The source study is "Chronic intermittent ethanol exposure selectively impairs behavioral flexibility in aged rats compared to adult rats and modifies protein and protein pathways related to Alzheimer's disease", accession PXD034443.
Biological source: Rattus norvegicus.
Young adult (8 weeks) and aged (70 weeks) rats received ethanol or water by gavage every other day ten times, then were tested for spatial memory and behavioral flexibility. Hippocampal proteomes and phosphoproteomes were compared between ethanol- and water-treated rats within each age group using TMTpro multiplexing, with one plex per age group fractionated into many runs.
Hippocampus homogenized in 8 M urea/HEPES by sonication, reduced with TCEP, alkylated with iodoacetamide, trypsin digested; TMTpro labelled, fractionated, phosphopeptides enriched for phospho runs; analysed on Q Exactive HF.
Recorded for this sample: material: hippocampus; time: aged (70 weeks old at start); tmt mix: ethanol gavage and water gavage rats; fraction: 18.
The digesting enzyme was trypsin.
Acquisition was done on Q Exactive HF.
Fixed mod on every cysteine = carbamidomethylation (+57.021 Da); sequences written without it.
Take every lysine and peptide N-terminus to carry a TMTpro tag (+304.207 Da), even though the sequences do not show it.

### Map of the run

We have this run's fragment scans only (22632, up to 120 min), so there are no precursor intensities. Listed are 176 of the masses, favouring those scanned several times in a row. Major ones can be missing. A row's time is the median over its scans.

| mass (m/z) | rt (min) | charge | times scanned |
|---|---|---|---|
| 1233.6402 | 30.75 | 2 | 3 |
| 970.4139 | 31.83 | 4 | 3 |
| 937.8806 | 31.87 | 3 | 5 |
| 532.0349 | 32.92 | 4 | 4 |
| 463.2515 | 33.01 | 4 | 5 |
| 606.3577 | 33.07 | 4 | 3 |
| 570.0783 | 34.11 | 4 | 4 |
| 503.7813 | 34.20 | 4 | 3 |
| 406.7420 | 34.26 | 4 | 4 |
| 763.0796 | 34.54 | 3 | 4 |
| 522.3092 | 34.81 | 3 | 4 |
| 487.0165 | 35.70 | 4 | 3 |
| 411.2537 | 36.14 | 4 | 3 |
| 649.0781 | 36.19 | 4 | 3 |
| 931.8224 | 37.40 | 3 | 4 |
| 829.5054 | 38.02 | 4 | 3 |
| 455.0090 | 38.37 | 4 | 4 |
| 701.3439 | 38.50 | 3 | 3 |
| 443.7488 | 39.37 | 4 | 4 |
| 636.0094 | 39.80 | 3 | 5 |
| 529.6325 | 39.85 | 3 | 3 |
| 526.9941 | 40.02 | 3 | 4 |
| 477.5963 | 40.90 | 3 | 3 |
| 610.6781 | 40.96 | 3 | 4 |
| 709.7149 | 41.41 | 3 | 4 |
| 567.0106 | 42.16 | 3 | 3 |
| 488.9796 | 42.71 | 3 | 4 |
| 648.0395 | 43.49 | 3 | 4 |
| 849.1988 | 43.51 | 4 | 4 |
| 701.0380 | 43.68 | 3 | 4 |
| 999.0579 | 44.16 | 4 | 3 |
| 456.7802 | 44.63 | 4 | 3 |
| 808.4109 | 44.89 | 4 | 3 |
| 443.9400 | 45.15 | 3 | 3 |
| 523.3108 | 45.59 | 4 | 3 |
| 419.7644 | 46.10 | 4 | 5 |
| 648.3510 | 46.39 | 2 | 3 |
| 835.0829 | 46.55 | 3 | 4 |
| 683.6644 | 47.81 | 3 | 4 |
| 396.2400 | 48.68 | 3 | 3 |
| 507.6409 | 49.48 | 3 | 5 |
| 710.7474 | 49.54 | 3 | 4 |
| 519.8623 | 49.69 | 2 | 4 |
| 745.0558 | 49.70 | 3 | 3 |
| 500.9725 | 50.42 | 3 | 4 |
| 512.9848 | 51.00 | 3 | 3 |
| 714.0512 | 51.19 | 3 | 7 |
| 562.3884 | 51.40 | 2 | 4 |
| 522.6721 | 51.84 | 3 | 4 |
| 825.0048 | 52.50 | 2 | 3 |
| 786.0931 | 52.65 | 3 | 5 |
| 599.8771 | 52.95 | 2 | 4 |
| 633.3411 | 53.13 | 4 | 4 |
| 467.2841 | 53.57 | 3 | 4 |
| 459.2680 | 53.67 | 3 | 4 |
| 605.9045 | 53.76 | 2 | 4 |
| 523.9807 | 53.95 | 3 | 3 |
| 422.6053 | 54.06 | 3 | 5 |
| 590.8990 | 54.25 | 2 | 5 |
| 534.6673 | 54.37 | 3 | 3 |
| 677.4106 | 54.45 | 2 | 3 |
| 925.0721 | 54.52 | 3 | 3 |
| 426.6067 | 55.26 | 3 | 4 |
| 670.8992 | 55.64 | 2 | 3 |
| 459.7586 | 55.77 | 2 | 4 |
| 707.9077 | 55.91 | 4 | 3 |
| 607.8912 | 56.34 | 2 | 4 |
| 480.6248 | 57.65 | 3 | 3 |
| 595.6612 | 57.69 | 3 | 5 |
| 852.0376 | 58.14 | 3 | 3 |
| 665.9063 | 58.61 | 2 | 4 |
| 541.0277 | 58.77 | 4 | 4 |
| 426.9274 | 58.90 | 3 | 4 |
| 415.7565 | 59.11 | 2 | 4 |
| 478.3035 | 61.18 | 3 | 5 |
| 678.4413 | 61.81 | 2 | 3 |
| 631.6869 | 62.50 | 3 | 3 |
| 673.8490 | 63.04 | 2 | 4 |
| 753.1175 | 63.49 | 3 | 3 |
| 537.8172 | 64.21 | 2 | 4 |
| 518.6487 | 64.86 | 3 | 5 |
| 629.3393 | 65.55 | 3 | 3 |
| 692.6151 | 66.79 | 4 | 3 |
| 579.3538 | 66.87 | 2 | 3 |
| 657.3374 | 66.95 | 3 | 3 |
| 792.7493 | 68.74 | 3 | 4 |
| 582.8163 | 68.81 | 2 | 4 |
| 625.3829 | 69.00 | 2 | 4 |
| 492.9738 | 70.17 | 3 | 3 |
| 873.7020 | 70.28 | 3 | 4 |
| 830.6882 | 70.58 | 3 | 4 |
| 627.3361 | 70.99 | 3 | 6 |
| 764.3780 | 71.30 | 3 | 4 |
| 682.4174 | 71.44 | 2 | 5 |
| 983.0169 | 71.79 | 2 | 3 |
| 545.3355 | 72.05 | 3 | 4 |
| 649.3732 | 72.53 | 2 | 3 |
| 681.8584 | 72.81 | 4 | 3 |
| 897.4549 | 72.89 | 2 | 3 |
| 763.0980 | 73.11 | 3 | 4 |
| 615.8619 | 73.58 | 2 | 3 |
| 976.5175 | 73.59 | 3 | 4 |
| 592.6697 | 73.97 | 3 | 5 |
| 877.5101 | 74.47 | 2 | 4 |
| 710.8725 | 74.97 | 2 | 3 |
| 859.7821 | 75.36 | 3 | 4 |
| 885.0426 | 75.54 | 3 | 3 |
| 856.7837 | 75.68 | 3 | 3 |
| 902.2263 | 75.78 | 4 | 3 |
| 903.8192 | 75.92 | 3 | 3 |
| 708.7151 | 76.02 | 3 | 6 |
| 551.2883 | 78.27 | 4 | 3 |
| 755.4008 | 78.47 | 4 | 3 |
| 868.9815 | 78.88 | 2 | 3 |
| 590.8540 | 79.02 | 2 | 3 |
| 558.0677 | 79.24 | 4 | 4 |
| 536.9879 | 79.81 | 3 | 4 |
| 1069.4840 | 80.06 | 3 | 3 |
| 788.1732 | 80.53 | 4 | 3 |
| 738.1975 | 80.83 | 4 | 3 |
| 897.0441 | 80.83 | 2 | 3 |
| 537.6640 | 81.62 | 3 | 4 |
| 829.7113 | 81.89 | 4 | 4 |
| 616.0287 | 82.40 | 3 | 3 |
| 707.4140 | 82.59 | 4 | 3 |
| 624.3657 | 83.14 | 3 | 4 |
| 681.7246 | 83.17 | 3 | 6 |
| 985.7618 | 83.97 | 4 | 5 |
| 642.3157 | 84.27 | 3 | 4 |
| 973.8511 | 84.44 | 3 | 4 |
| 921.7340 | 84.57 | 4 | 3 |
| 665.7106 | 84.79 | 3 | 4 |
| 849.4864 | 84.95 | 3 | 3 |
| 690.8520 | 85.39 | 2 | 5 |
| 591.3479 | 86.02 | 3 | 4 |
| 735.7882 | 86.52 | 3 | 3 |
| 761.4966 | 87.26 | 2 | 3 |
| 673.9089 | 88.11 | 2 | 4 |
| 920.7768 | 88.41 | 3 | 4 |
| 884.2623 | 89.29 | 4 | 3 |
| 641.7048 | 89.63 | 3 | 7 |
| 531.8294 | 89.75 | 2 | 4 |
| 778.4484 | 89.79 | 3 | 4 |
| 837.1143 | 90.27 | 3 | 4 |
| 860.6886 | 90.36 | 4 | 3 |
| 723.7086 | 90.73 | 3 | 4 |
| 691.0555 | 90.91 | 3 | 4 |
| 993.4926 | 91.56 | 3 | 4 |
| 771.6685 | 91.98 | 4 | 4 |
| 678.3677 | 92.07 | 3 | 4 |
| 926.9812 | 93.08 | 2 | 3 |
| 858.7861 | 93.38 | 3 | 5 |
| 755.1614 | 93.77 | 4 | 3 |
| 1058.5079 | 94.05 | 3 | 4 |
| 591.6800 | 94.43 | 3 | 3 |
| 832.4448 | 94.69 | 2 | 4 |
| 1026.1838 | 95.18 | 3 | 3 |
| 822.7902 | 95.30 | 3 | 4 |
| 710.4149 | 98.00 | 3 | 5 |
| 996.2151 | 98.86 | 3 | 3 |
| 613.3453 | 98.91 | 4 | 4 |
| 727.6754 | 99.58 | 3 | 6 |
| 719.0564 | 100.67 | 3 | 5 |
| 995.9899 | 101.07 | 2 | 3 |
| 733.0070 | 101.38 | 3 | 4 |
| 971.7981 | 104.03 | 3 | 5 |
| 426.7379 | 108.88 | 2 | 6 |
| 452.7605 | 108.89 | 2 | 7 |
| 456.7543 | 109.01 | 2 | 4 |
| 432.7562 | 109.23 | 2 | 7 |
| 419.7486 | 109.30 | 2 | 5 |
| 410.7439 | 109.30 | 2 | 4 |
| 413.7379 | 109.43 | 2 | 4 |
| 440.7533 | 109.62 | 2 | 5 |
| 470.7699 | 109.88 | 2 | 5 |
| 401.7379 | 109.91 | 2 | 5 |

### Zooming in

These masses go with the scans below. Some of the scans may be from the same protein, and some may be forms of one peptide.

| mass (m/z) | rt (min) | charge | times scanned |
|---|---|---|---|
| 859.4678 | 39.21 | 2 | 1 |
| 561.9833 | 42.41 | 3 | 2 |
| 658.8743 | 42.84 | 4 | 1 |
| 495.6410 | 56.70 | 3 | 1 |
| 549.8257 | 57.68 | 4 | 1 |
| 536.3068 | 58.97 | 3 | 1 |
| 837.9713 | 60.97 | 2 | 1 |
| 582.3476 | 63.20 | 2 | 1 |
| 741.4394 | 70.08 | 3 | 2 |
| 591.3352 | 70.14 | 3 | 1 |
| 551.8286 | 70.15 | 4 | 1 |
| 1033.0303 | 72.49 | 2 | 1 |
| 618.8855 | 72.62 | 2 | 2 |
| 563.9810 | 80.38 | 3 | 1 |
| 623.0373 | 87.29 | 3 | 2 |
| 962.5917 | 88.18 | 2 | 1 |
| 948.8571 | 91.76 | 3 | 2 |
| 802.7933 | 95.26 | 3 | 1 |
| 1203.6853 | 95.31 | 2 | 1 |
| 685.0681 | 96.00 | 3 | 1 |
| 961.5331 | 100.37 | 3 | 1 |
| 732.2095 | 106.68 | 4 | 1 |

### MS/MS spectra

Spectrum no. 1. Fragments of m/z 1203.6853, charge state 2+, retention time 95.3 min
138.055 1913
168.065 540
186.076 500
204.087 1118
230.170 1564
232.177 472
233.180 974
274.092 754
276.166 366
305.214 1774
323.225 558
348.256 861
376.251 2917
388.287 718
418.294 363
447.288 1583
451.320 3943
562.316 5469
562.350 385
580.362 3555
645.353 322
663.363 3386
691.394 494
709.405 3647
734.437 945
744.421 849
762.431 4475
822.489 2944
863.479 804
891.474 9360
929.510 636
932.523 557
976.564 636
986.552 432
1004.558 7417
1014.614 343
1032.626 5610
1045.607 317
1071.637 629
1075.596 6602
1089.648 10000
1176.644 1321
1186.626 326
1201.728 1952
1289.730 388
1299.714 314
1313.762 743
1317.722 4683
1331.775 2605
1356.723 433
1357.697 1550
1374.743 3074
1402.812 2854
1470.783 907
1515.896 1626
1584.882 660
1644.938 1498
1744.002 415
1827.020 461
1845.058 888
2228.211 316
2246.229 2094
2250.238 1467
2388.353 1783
Peptide: AADTVELAELGPLLEEK, secure
From: Adiponectin receptor 1, isoform CRA_a (Adipor1, A6ICB9)
Peaks accounted for:
1089.648 y7+
891.474 b6+
1004.558 b7+
1075.596 b8+
1032.626 y6+
562.316 b3+
1317.722 b10+
762.431 b5+
451.320 y1+
709.405 y3+
580.362 y2+
663.363 b4+
1374.743 b11+
822.489 y4+
376.251 b1+
1402.812 y10+
1331.775 y9+
305.214 whole tag
1515.896 y11+
447.288 b2+
1644.938 y12+
734.437 a5+
1845.058 y14+
348.256 a1+
744.421 b5-H2O+
863.479 a6+
1313.762 y9-H2O+
1584.882 b13+
976.564 a7+
1071.637 y7-H2O+
691.394 y3-H2O+
1827.020 b15+
1356.723 b11-H2O+
986.552 b7-H2O+
1744.002 y13+
1289.730 a10+
562.350 y2-H2O+
1014.614 y6-H2O+
1186.626 b9-H2O+
645.353 b4-H2O+
1299.714 b10-H2O+

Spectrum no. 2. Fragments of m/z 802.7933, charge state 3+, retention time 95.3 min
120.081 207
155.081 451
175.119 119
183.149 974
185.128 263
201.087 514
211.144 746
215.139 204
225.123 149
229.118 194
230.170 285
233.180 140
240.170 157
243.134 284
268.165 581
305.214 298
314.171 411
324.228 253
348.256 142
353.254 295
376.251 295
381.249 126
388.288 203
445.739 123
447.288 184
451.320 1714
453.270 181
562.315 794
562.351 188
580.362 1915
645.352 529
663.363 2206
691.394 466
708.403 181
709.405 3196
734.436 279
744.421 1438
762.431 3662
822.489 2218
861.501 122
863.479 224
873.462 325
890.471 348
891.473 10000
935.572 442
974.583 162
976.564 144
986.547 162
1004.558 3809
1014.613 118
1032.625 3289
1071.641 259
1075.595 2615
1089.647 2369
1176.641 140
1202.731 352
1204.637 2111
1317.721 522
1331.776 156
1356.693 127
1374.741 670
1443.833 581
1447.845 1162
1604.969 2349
The same neutral mass as scan 1, at another charge and at about the same time. Recurring here: that scan's b11+, y1+, y2+, y3+, y4+, y6+, y7+ and y9+.
Peptide: AADTVELAELGPLLEEK, secure
From: Adiponectin receptor 1, isoform CRA_a (Adipor1, A6ICB9)
Peaks accounted for:
891.473 b6+
1004.558 b7+
762.431 b5+
1032.625 y6+
709.405 y3+
1075.595 b8+
1089.647 y7+
822.489 y4+
663.363 b4+
1204.637 b9+
580.362 y2+
451.320 y1+
744.421 b5-H2O+
183.149 int PL-CO
562.315 b3+
211.144 int PL
1374.741 b11+
268.165 int LGP
645.352 b4-H2O+
1317.721 b10+
201.087 int AE
691.394 y3-H2O+
155.081 int GP
935.572 y5+
314.171 int ELA
1202.731 y8+
873.462 b6-H2O+
305.214 whole tag
376.251 b1+
243.134 int EL
734.436 a5+
185.128 int LA
1071.641 y7-H2O+
324.228 int PLL
863.479 a6+
215.139 int EL-CO
229.118 int VE
562.351 y2-H2O+
447.288 b2+
453.270 int PLLE
986.547 b7-H2O+
1331.776 y9+
225.123 int EL-H2O
976.564 a7+
348.256 a1+
1176.641 a9+
381.249 int LGPL
1014.613 y6-H2O+

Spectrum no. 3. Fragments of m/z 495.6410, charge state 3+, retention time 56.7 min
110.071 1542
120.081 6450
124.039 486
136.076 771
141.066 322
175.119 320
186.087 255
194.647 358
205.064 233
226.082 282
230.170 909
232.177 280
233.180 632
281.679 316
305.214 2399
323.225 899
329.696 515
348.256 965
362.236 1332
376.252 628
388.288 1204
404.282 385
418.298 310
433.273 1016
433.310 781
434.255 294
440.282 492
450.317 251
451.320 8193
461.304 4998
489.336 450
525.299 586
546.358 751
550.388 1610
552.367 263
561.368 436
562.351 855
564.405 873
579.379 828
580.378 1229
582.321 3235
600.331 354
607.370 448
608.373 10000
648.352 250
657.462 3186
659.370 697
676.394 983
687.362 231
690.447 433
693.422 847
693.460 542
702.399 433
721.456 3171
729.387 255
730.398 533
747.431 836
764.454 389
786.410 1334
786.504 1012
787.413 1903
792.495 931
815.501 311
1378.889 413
Peptide: GVFLANQK, secure
From: Sortilin-related VPS10 domain containing receptor 2 (Sorcs2, D3ZW09)
Peaks accounted for:
608.373 b3+
451.320 y1+
120.081 immonium F
461.304 b2+
721.456 b4+
305.214 whole tag
362.236 b1+
580.378 a3+
676.394 y3-NH3+
792.495 b5+
693.422 y3+
747.431 y4-NH3+
579.379 y2+
433.310 a2+
693.460 a4+
561.368 y2-H2O+
764.454 y4+
281.679 y2-NH3++
186.087 int AN

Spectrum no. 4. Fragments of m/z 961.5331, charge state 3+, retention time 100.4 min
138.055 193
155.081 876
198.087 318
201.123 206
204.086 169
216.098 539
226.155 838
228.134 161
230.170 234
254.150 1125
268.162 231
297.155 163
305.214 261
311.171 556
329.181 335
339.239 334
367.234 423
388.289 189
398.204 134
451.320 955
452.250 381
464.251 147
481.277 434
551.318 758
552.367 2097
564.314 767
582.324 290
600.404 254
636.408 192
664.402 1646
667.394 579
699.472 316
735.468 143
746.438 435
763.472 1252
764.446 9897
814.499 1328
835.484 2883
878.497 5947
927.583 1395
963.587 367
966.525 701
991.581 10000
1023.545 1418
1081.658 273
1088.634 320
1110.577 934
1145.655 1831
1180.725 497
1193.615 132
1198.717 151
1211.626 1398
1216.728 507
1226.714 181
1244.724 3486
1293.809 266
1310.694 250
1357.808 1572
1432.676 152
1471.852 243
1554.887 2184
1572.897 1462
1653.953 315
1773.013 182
Peptide: M[Oxidation]VLVDLPGVINTVTSGMAPDTK, secure
From: Dynamin-like GTPase OPA1, mitochondrial (Opa1, Q2TA68)
Peaks accounted for:
991.581 b6+
764.446 y4+
878.497 b5+
1244.724 b9+
835.484 y5+
1554.887 b12-H2O+
552.367 y2+
1145.655 b8+
664.402 b3+
1357.808 b10+
1572.897 b12+
1023.545 y7+
1211.626 y9+
927.583 b6-CH4SO+
814.499 b5-CH4SO+
763.472 b4+
254.150 int PGV
451.320 y1+
1110.577 y8+
155.081 int PG
551.318 b2+
966.525 y6+
667.394 y3+
311.171 int INT-H2O
216.098 int NT
1216.728 a9+
1180.725 b9-CH4SO+
746.438 y4-H2O+
481.277 int PGVIN
367.234 int LPGV
452.250 b1+
963.587 a6+
329.181 int INT
1088.634 b7+
198.087 int NT-H2O
699.472 b4-CH4SO+
1653.953 b13-H2O+
582.324 int PGVINT
1081.658 b8-CH4SO+
1293.809 b10-CH4SO+
305.214 whole tag
600.404 b3-CH4SO+
1310.694 y10+
1471.852 b11+
201.123 int TV
636.408 a3+
1773.013 b14+
1226.714 b9-H2O+
228.134 int IN
1193.615 y9-H2O+

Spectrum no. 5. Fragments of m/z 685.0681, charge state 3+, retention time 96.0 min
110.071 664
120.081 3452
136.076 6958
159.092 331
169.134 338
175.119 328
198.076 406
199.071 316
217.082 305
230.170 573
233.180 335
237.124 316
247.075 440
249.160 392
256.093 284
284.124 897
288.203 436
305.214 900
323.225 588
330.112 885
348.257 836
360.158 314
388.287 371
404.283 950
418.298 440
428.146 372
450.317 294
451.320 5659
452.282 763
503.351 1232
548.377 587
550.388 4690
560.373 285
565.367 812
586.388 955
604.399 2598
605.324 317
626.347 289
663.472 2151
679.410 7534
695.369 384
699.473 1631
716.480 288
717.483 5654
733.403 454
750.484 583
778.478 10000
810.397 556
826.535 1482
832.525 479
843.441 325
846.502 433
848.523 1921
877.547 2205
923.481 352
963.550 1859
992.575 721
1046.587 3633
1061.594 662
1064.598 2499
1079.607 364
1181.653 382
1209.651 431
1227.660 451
Peptide: VVTLMDTYYLVK, secure
From: Replication factor C subunit 1 (Rfc1, A6JDF1)
Peaks accounted for:
136.076 immonium Y
451.320 y1+
717.483 b4+
550.388 y2+
1046.587 b7-H2O+
604.399 b3+
1064.598 b7+
663.472 y3+
848.523 b5+
963.550 b6+
699.473 b4-H2O+
826.535 y4+
503.351 b2+
586.388 b3-H2O+
404.283 b1+
305.214 whole tag
1227.660 b8+
247.075 int MD
1209.651 b8-H2O+
199.071 int DT-H2O
360.158 int LMD
217.082 int DT

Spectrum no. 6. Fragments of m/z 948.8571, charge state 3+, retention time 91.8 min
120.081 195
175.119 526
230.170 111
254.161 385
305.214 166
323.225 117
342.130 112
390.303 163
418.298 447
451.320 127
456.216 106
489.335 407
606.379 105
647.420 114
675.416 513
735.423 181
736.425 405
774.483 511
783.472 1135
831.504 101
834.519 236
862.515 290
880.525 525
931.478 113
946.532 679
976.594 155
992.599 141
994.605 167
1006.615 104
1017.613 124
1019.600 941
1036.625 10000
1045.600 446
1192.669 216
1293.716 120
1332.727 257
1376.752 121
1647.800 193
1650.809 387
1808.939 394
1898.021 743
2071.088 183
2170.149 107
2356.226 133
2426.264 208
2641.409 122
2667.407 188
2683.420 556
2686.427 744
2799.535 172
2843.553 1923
Peptide: LAWVGDVFTTTPTDPRPLTSPLR, secure
From: Protein PRRC2A (Prrc2a, Q6MG48)
Peaks accounted for:
1036.625 y9+
783.472 y7+
1019.600 y9-NH3+
946.532 b6+
175.119 y1+
675.416 b3+
774.483 b4+
418.298 b1+
1045.600 b7+
489.335 b2+
1808.939 b14+
254.161 int PR
1332.727 y12-NH3+
1192.669 b8+
120.081 immonium F
2071.088 y19+
305.214 whole tag
390.303 a1+
2356.226 y21+
1376.752 b10-H2O+
1293.716 b9+
647.420 a3+
2170.149 y20+
831.504 b5+

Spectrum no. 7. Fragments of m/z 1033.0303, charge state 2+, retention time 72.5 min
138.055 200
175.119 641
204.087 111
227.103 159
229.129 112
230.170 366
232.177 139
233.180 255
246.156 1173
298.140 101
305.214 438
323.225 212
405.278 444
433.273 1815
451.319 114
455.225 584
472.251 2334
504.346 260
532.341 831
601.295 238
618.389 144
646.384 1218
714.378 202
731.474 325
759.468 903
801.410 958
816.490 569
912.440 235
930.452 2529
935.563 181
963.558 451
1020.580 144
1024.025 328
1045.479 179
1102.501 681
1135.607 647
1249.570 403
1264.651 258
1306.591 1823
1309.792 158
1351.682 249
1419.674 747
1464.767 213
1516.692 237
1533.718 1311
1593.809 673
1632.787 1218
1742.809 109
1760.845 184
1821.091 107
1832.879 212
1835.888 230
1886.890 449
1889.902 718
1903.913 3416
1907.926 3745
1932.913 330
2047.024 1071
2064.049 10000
Peptide: QVNLGFGDESLEPEAR, secure
From: Rho GTPase activating protein 23 (Arhgap23, F1M2D4)
Peaks accounted for:
930.452 y8+
472.251 y4+
1306.591 y12+
433.273 b1+
1533.718 y14+
646.384 b3+
1632.787 y15+
246.156 y2+
801.410 y7+
759.468 b4+
532.341 b2+
1419.674 y13+
1102.501 y10+
1593.809 b12+
1135.607 b8+
175.119 y1+
455.225 y4-NH3+
816.490 b5+
963.558 b6+
405.278 a1+
305.214 whole tag
1249.570 y11+
1024.025 precursor-H2O++
731.474 a4+
504.346 a2+
1264.651 b9+
1351.682 b10+
601.295 y5+
1516.692 y14-NH3+
912.440 y8-H2O+
1464.767 b11+
714.378 y6+
935.563 a6+
1045.479 y9+
227.103 int EP
1020.580 b7+
618.389 a3+
229.129 y2-NH3+
298.140 int PEA

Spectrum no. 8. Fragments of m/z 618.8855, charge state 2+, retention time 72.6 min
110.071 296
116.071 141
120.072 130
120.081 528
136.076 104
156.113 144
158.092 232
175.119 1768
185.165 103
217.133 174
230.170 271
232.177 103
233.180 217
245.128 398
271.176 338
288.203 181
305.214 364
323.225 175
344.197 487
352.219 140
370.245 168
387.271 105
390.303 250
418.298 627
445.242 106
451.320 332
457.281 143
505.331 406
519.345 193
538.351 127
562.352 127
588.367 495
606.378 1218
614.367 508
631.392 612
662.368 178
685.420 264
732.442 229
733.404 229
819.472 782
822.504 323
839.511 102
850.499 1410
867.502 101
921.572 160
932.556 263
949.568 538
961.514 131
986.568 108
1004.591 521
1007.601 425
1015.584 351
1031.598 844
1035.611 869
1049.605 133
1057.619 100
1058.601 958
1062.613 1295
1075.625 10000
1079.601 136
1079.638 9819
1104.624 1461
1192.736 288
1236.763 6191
Peptide: LSTPFVIR, secure
From: Guanylate cyclase soluble subunit alpha-2 (Gucy1a2, Q9WVI4)
Peaks accounted for:
1236.763 precursor+
175.119 y1+
850.499 b5+
606.378 b3+
819.472 y7+
418.298 b1+
631.392 y5+
949.568 b6+
120.081 immonium F
614.367 y5-NH3+
588.367 b3-H2O+
344.197 int PFV
505.331 b2+
305.214 whole tag
271.176 y2-NH3+
822.504 a5+
685.420 b4-H2O+
390.303 a1+
158.092 y1-NH3+
732.442 y6+
288.203 y2+
370.245 y3-NH3+
921.572 a6+
457.281 int PFVI
445.242 int TPFV
387.271 y3+

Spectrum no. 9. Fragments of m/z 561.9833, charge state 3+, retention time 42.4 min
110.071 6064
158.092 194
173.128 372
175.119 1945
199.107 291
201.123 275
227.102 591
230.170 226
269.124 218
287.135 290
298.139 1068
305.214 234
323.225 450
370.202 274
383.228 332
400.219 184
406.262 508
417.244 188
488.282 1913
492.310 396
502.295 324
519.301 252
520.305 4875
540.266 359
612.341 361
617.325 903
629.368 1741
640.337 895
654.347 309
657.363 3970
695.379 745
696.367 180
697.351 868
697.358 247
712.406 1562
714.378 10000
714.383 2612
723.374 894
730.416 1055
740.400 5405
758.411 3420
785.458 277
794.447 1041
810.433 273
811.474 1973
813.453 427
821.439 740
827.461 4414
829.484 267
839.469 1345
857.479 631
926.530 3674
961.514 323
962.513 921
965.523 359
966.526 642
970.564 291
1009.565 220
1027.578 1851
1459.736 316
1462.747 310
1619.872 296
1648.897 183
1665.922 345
Peptide: TNHTVLPEALER, secure
From: Glycogen phosphorylase, brain form (Pygb, P53534) (or a close relative)
Peaks accounted for:
714.378 y6+
110.071 immonium H
740.400 b4-H2O+
520.305 b2+
827.461 y7+
657.363 b3+
926.530 y8+
758.411 b4+
175.119 y1+
488.282 y4+
1027.578 y9+
629.368 a3+
839.469 b5-H2O+
298.139 int PEA
730.416 a4+
617.325 y5+
640.337 b3-NH3+
697.351 y6-NH3+
857.479 b5+
227.102 int PE
406.262 b1+
492.310 a2+
173.128 int TV-CO
540.266 int PEALE
502.295 b2-H2O+
970.564 b6+
199.107 int PE-CO
287.135 y2-NH3+
201.123 int TV
810.433 y7-NH3+
829.484 a5+
305.214 whole tag
1009.565 y9-H2O+
158.092 y1-NH3+
417.244 y3+
400.219 y3-NH3+
696.367 y6-H2O+

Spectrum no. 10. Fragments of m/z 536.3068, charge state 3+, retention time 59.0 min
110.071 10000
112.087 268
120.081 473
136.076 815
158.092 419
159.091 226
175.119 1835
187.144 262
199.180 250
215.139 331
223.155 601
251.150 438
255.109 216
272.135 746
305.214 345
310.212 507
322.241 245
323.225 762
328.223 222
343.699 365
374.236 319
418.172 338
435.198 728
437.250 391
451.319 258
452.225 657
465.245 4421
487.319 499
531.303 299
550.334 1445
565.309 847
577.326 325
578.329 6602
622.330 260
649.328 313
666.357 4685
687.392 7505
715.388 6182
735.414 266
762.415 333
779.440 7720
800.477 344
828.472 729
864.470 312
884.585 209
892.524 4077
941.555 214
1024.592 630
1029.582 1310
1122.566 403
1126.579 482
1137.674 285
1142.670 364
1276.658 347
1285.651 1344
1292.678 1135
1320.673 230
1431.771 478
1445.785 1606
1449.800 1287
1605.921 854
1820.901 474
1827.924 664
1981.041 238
Peptide: CLHIITLYNR, secure
From: Glycogen phosphorylase, brain form (Pygb, P53534) (or a close relative)
Peaks accounted for:
110.071 immonium H
779.440 y6+
687.392 a3+
578.329 b2+
715.388 b3+
666.357 y5+
465.245 b1+
892.524 y7+
175.119 y1+
550.334 a2+
1029.582 y8+
565.309 y4+
136.076 immonium Y
272.135 y2-NH3+
828.472 b4+
435.198 y3-NH3+
452.225 y3+
1024.592 b6-H2O+
223.155 int LH-CO
310.212 int IIT-H2O
251.150 int LH
158.092 y1-NH3+
437.250 a1+
1142.670 y9+
305.214 whole tag
800.477 a4+
762.415 y6-NH3+
215.139 int IT
649.328 y5-NH3+
1137.674 b7-H2O+
112.087 immonium R-NH3
187.144 int IT-CO
328.223 int IIT
941.555 b5+

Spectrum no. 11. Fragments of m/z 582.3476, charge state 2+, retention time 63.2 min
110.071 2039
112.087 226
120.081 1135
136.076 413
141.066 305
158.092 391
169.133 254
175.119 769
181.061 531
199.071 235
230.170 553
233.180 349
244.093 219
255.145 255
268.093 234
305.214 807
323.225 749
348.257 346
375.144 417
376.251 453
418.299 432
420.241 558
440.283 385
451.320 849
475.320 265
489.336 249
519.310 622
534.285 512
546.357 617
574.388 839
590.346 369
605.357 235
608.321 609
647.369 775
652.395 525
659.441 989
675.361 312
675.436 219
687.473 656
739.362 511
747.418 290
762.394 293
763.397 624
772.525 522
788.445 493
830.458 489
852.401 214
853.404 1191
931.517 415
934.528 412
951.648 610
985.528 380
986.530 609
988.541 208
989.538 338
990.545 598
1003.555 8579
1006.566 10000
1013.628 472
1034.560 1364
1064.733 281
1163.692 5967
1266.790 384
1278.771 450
Peptide: ALGLLCGR, probable
From: NPC intracellular cholesterol transporter 1 (Npc1, G3V7K5)
Peaks accounted for:
1163.692 precursor+
659.441 b4+
305.214 whole tag
175.119 y1+
546.357 b3+
772.525 b5+
788.445 y7+
376.251 b1+
375.144 y3-NH3+
158.092 y1-NH3+
348.257 a1+
675.361 y6+
489.336 b2+
112.087 immonium R-NH3

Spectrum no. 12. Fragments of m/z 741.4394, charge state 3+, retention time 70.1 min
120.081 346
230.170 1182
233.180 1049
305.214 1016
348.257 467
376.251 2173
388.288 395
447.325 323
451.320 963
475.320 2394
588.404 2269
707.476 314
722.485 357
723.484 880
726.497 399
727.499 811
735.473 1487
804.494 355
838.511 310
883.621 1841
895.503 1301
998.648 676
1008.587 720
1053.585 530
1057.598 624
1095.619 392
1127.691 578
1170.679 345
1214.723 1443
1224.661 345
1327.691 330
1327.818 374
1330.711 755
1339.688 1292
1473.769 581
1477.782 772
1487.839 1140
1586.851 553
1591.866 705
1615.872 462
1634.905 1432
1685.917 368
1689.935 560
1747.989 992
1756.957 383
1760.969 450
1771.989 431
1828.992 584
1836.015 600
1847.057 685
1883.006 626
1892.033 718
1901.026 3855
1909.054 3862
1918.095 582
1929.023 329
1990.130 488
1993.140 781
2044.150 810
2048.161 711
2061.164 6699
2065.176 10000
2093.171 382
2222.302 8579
Peptide: AVLFCLSEDKK, secure
From: Cofilin-1 (Cfl1, P45592)
Peaks accounted for:
2222.302 precursor+
475.320 b2+
588.404 b3+
376.251 b1+
883.621 y2+
735.473 b4+
1214.723 y5+
1634.905 y8+
895.503 b5+
1339.688 b9+
1487.839 y7+
305.214 whole tag
1747.989 y9+
451.320 y1+
1008.587 b6+
1847.057 y10+
998.648 y3+
1127.691 y4+
348.257 a1+
1771.989 b10+
1095.619 b7+
1327.818 y6+
120.081 immonium F
1224.661 b8+
447.325 a2+
707.476 a4+

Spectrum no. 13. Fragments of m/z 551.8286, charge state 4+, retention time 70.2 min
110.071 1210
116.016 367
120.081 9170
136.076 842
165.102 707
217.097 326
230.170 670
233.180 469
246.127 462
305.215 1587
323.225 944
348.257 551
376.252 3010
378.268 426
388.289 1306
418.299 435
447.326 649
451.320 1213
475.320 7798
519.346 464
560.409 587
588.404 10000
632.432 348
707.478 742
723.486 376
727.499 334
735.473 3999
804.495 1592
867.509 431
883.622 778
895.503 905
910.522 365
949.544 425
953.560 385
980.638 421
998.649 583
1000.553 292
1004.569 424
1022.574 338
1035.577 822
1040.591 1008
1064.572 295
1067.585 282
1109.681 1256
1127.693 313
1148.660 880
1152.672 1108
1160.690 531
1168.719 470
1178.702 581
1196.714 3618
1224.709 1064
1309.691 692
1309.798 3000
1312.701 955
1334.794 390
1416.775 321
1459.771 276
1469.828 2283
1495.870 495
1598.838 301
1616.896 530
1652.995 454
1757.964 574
Relative to scan 12, this peptide measures about 18.01 Da lighter. Recurring here: that scan's b2+, b3+, b4+, b5+, y1+, y2+, y3+ and y4+. Shifted by that mass: scan 12's y5+ to 1196.714, y6+ to 1309.798, y7+ to 1469.828, y8+ to 1616.896.
Peptide: AVLFCLS[Dehydrated]EDKK, favoured; AVLFCLSE[Dehydrated]DKK, outside chance; AVLFCLSED[Dehydrated]KK, outside chance
Positional isomers that this scan does not fully resolve.
From: Cofilin-1 (Cfl1, P45592)
Peaks accounted for (top candidate):
588.404 b3+
120.081 immonium F
475.320 b2+
735.473 b4+
1196.714 y5+
376.252 b1+
1309.798 y6+
1469.828 y7+
305.215 whole tag
1109.681 y4-H2O+
451.320 y1+
895.503 b5+
883.622 y2+
707.478 a4+
447.326 a2+
560.409 a3+
998.649 y3+
1178.702 y5-H2O+
348.257 a1+
1616.896 y8+
867.509 a5+
980.638 y3-H2O+
1127.693 y4+

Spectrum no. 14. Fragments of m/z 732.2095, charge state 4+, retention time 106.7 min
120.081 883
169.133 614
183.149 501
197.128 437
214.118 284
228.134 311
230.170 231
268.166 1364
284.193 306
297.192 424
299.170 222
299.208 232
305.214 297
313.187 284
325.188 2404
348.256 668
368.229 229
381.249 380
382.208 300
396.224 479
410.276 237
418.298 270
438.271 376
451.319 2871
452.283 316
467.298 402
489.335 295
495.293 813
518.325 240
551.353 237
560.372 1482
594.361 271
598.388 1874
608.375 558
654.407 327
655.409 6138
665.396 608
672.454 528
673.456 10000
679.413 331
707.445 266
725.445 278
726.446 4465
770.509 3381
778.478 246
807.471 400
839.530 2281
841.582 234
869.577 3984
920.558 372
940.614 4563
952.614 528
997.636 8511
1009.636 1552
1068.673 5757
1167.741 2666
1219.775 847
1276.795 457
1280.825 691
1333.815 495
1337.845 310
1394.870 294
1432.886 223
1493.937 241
Peptide: LAALPVAGAVIGGVVGGPIGLLAGFK, secure
From: Syntaxin-17 (Stx17, Q9Z158)
Peaks accounted for:
673.456 b4+
997.636 b8+
655.409 y3+
1068.673 b9+
940.614 b7+
726.446 y4+
869.577 b6+
770.509 b5+
451.319 y1+
1167.741 b10+
325.188 int PVAG
839.530 y5+
598.388 y2+
1009.636 y7+
560.372 b3+
268.166 int PVA
120.081 immonium F
1219.775 y9+
495.293 int PVAGAV
1280.825 b11+
169.133 int PV-CO
952.614 y6+
1333.815 y11+
396.224 int PVAGA
1276.795 y10+
197.128 int PV
381.249 int ALPV
228.134 int VAG
1337.845 b12+
305.214 whole tag
489.335 b2+
1394.870 b13+
214.118 int GGV
313.187 int GGVV
418.298 b1+
1493.937 b14+
841.582 a6+
1432.886 y12+
299.170 int VAGA

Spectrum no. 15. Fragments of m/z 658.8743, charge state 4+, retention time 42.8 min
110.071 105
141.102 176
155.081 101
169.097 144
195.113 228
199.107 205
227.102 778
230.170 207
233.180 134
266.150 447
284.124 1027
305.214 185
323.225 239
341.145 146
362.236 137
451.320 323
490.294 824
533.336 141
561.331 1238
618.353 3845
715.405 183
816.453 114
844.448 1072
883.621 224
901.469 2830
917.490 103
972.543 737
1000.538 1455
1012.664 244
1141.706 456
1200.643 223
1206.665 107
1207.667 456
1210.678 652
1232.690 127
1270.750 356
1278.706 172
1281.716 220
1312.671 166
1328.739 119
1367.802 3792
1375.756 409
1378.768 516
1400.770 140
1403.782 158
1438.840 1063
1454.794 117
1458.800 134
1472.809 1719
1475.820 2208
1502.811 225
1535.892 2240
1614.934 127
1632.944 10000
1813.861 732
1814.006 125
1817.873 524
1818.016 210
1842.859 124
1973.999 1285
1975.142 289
Peptide: GQAGPEGVPPAPEEEKK, secure
From: Hypoxia up-regulated protein 1 (Hyou1, Q63617)
Peaks accounted for:
1632.944 y9+
618.353 b4+
1367.802 y6+
901.469 b7+
1535.892 y8+
1000.538 b8+
561.331 b3+
844.448 b6+
1438.840 y7+
284.124 int GPE
490.294 b2+
227.102 int PE
972.543 a8+
1141.706 y4+
266.150 int PPA
1270.750 y5+
451.320 y1+
1012.664 y3+
195.113 int PP
883.621 y2+
199.107 int PE-CO
305.214 whole tag
715.405 b5+
141.102 int PA-CO
341.145 int GPEG
169.097 int PA
533.336 a3+
362.236 b1+
1614.934 y9-H2O+
816.453 a6+
917.490 int PEEEK
155.081 int GP

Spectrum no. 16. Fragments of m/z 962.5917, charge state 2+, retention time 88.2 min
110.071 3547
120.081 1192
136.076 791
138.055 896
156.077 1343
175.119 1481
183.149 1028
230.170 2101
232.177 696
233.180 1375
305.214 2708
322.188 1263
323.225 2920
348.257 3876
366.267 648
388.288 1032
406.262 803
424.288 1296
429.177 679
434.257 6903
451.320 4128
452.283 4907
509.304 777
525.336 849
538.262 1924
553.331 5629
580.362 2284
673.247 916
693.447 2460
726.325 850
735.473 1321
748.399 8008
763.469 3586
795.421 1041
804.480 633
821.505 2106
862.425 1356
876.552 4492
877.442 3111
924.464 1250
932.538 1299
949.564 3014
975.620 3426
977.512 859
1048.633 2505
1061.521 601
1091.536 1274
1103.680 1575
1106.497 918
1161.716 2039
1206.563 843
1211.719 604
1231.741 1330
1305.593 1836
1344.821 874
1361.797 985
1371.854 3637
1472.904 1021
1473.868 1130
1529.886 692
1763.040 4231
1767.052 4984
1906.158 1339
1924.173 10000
Peptide: FTPILVQQLEK, secure
From: thioredoxin-disulfide reductase (NADPH) (Txnrd3_predicted, A6IB66)
Peaks accounted for:
1924.173 precursor+
553.331 b2+
452.283 b1+
876.552 b5+
451.320 y1+
1371.854 y9+
763.469 b4+
975.620 b6+
949.564 y5+
305.214 whole tag
1048.633 y6+
693.447 y3+
580.362 y2+
821.505 y4+
1161.716 y7+
1103.680 b7+
1231.741 b8+
735.473 a4+
932.538 y5-NH3+
424.288 a1+
120.081 immonium F
1473.868 b10+
1472.904 y10+
1344.821 b9+
525.336 a2+
804.480 y4-NH3+

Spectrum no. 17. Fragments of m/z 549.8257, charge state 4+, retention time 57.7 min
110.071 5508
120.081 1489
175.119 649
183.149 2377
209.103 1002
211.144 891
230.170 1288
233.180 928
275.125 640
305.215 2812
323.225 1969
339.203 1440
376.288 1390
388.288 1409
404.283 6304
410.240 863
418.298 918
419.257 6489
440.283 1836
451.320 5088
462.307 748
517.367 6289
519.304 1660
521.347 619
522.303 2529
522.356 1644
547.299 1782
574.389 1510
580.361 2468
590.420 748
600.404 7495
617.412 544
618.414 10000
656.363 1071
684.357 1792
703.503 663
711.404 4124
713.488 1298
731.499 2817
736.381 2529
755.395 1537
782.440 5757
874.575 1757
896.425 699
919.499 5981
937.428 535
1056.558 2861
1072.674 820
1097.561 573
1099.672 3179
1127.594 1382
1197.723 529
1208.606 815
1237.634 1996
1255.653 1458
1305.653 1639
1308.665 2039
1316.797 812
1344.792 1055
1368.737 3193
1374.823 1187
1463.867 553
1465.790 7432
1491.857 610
Peptide: VLTLPLQAHHAMEK, secure
From: Adiponectin receptor 1, isoform CRA_a (Adipor1, A6ICB9)
Peaks accounted for:
618.414 b3+
600.404 b3-H2O+
1465.790 y10+
404.283 b1+
517.367 b2+
919.499 y5+
782.440 y4+
110.071 immonium H
451.320 y1+
711.404 y3+
1368.737 y9+
1056.558 y6+
731.499 b4+
305.215 whole tag
580.361 y2+
183.149 int LP-CO
1237.634 y8-H2O+
684.357 int PLQAHH
547.299 int PLQAH
1255.653 y8+
339.203 int PLQ
376.288 a1+
1127.594 y7+
713.488 b4-H2O+
209.103 int AH
211.144 int LP
410.240 int PLQA
590.420 a3+
703.503 a4+
275.125 int HH

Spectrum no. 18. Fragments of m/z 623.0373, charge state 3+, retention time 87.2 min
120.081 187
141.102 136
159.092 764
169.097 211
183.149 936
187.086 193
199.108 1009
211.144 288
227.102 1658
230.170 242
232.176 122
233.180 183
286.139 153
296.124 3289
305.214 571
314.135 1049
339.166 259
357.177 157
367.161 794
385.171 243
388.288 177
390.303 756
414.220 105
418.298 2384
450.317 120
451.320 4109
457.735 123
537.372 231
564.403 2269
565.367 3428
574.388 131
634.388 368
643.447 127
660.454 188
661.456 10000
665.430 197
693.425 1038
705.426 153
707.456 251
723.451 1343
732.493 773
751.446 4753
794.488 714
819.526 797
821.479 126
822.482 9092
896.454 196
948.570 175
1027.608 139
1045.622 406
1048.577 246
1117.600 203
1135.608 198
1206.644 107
Peptide: IFWAPESAPLK, secure
From: Cofilin-1 (Cfl1, P45592)
Peaks accounted for:
661.456 y3+
822.482 b4+
751.446 b3+
451.320 y1+
565.367 b2+
296.124 int PES-H2O
418.298 b1+
564.403 y2+
227.102 int PE
723.451 a3+
314.135 int PES
199.108 int PE-CO
183.149 int PL-CO
819.526 y5+
732.493 y4+
159.092 immonium W
390.303 a1+
794.488 a4+
305.214 whole tag
1045.622 y7+
211.144 int PL
1048.577 b6+
385.171 int APES
537.372 a2+
169.097 int AP
1117.600 b7-H2O+
1135.608 b7+
120.081 immonium F
948.570 y6+
1027.608 y7-H2O+
141.102 int AP-CO
643.447 y3-H2O+
1206.644 b8+

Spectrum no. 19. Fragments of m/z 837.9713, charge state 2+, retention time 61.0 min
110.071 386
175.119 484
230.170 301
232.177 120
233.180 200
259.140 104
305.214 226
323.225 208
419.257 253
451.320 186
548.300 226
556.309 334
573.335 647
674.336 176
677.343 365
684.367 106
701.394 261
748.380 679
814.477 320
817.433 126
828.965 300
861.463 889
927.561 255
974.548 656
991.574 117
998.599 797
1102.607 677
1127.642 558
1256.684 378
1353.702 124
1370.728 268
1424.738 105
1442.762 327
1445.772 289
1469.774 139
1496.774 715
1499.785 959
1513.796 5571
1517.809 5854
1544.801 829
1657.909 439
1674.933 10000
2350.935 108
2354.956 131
Peptide: NEEALLQPSLTR, secure
From: Syntaxin-17 (Stx17, Q9Z158)
Peaks accounted for:
1674.933 precursor+
861.463 b5+
998.599 y9+
748.380 b4+
1102.607 b7+
974.548 b6+
573.335 y5+
1127.642 y10+
175.119 y1+
1256.684 y11+
677.343 b3+
556.309 y5-NH3+
814.477 y7+
828.965 precursor-H2O++
701.394 y6+
927.561 y8+
419.257 b1+
305.214 whole tag
548.300 b2+
684.367 y6-NH3+
259.140 y2-NH3+

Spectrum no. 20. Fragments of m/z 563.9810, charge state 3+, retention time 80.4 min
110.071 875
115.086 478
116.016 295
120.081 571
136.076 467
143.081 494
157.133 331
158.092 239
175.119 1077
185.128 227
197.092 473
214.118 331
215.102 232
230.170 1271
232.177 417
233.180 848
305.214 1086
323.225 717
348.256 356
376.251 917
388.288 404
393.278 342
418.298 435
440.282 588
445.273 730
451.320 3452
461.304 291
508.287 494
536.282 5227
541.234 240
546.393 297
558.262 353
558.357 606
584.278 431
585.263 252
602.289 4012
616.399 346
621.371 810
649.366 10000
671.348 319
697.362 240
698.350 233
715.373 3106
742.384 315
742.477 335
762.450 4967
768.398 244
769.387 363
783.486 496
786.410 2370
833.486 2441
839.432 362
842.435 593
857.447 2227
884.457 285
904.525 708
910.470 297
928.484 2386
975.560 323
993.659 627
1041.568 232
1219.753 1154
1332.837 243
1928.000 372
Peptide: ACLLAAALGTT[Dehydrated]GER, outside chance; ACLLAAALGT[Dehydrated]TGER, outside chance; ACLLAAALGTTGE[Dehydrated]R, outside chance
Positional isomers that this scan does not fully resolve.
From: Kelch repeat and BTB domain containing 11 (Kbtbd11, D4A5J1)
Peaks accounted for (top candidate):
649.366 b3+
536.282 b2+
762.450 b4+
602.289 y6+
715.373 y7+
833.486 b5+
928.484 y10+
786.410 y8+
857.447 y9+
305.214 whole tag
175.119 y1+
376.251 b1+
621.371 a3+
904.525 b6+
143.081 int AA
508.287 a2+
115.086 int AA-CO
584.278 y6-H2O+
769.387 y8-NH3+
839.432 y9-H2O+
348.256 a1+
157.133 int LA-CO
214.118 int AAA
975.560 b7+
910.470 y10-H2O+
585.263 y6-NH3+
768.398 y8-H2O+
697.362 y7-H2O+
158.092 y1-NH3+
698.350 y7-NH3+
1041.568 y11+
185.128 int LA

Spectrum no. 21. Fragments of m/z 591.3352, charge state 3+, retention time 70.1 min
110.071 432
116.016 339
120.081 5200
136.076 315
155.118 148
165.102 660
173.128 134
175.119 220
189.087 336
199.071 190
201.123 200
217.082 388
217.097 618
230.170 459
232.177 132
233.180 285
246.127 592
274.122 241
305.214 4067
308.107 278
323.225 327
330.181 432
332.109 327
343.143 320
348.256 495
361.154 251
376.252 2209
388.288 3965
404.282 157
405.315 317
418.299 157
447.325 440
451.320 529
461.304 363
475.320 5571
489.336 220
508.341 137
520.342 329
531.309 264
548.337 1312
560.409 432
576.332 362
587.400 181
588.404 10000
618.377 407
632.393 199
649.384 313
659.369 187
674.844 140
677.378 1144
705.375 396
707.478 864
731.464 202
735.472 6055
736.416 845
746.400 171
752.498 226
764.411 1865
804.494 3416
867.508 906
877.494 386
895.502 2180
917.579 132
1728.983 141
Compared with scan 12, this peptide measures about 450.31 Da lighter. Recurring here: that scan's b1+, b2+, b3+, b4+, b5+ and y1+. Moved by the same mass: that scan's y3+ to 548.337 (y2+ here), y4+ to 677.378 (y3+ here), y5+ to 764.411 (y4+ here), y6+ to 877.494 (y5+ here).
Peptide: AVLFCLSED[Dehydrated]K, probable
From: Cofilin-1 (Cfl1, P45592)
Peaks accounted for:
588.404 b3+
735.472 b4+
475.320 b2+
120.081 immonium F
305.214 whole tag
376.252 b1+
895.502 b5+
764.411 y4+
548.337 y2+
677.378 y3+
867.508 a5+
707.478 a4+
246.127 int CL-CO
451.320 y1+
348.256 a1+
447.325 a2+
560.409 a3+
217.082 int SE
877.494 y5+
189.087 int SE-CO
343.143 int CLS-H2O
308.107 int FC
531.309 y2-NH3+
361.154 int CLS
274.122 int CL
201.123 int LS
199.071 int SE-H2O
659.369 y3-H2O+
746.400 y4-H2O+
173.128 int LS-CO

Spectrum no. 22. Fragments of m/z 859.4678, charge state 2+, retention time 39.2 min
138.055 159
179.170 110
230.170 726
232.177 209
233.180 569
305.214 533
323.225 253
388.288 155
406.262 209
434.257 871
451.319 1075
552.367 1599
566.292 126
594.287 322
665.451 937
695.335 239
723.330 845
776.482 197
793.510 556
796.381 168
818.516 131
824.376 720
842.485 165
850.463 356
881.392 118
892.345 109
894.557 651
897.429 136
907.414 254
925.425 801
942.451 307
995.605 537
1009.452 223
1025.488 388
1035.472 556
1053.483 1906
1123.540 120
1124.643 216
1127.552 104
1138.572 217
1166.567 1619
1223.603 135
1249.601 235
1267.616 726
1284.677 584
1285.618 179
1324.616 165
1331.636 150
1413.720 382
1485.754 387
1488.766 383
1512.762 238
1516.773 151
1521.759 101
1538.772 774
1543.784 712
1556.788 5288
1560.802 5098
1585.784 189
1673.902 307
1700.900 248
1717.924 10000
Peptide: ECETTQITK, secure
From: Guanylate cyclase soluble subunit alpha-2 (Gucy1a2, Q9WVI4)
Peaks accounted for:
1717.924 precursor+
1053.483 b6+
1166.567 b7+
552.367 y2+
451.319 y1+
665.451 y3+
434.257 b1+
723.330 b3+
925.425 b5+
1267.616 b8+
824.376 b4+
894.557 y5+
1284.677 y8+
1035.472 b6-H2O+
793.510 y4+
995.605 y6+
305.214 whole tag
1025.488 a6+
850.463 precursor-H2O++
594.287 b2+
907.414 b5-H2O+
695.335 a3+
1249.601 b8-H2O+
1138.572 a7+
1124.643 y7+
406.262 a1+
776.482 y4-NH3+
796.381 a4+
897.429 a5+
566.292 a2+

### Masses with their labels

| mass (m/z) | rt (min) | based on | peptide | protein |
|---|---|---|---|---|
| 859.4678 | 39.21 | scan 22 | ECETTQITK | Gucy1a2 |
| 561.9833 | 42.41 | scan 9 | TNHTVLPEALER | Pygb (or a close relative) |
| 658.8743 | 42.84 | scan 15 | GQAGPEGVPPAPEEEKK | Hyou1 |
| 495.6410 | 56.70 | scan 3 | GVFLANQK | Sorcs2 |
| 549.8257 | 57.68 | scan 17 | VLTLPLQAHHAMEK | Adipor1 |
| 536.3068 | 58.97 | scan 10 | CLHIITLYNR | Pygb (or a close relative) |
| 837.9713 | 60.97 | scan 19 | NEEALLQPSLTR | Stx17 |
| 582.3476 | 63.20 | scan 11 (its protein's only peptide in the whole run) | ALGLLCGR | Npc1 (rests on one peptide) |
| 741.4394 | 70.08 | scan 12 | AVLFCLSEDKK | Cfl1 |
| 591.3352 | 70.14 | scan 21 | AVLFCLSED[Dehydrated]K | Cfl1 |
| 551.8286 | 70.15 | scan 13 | AVLFCLS[Dehydrated]EDKK (site uncertain) | Cfl1 |
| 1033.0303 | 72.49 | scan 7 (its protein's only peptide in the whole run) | QVNLGFGDESLEPEAR | Arhgap23 (rests on one peptide) |
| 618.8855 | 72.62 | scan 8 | LSTPFVIR | Gucy1a2 |
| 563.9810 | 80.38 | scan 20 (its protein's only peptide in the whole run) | ACLLAAALGTT[Dehydrated]GER (site uncertain) | Kbtbd11 (rests on one peptide) |
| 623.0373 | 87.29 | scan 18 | IFWAPESAPLK | Cfl1 |
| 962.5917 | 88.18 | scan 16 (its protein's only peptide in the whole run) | FTPILVQQLEK | thioredoxin-disulfide reductase (NADPH) (A6IB66) (rests on one peptide) |
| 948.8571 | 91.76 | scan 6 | LAWVGDVFTTTPTDPRPLTSPLR | Prrc2a |
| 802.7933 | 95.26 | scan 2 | AADTVELAELGPLLEEK | Adipor1 |
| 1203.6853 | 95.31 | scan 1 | AADTVELAELGPLLEEK | Adipor1 |
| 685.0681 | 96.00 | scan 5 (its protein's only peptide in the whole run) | VVTLMDTYYLVK | Rfc1 (rests on one peptide) |
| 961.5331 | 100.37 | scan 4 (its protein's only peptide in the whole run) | M[Oxidation]VLVDLPGVINTVTSGMAPDTK | Opa1 (rests on one peptide) |
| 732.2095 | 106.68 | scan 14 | LAALPVAGAVIGGVVGGPIGLLAGFK | Stx17 |

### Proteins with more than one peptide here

- Scans 1, 2 and 17: 2 peptides of Adiponectin receptor 1, isoform CRA_a (Adipor1, A6ICB9). These scans cover residues 21-37 and 66-79 of its 375 residues.
- Scans 8 and 22: 2 peptides of Guanylate cyclase soluble subunit alpha-2 (Gucy1a2, Q9WVI4). These scans cover residues 293-301 and 380-387 of its 730 residues.
- Scans 9 and 10: 2 peptides of Glycogen phosphorylase, brain form (Pygb, P53534). These scans cover residues 376-387 and 581-590 of its 838 residues. Each could also come from a close relative.
- Scans 12, 13, 18 and 21: 3 peptides of Cofilin-1 (Cfl1, P45592). These scans cover residues 35-45 and 102-112 of its 166 residues.
- Scans 14 and 19: 2 peptides of Syntaxin-17 (Stx17, Q9Z158). These scans cover residues 122-133 and 228-253 of its 301 residues.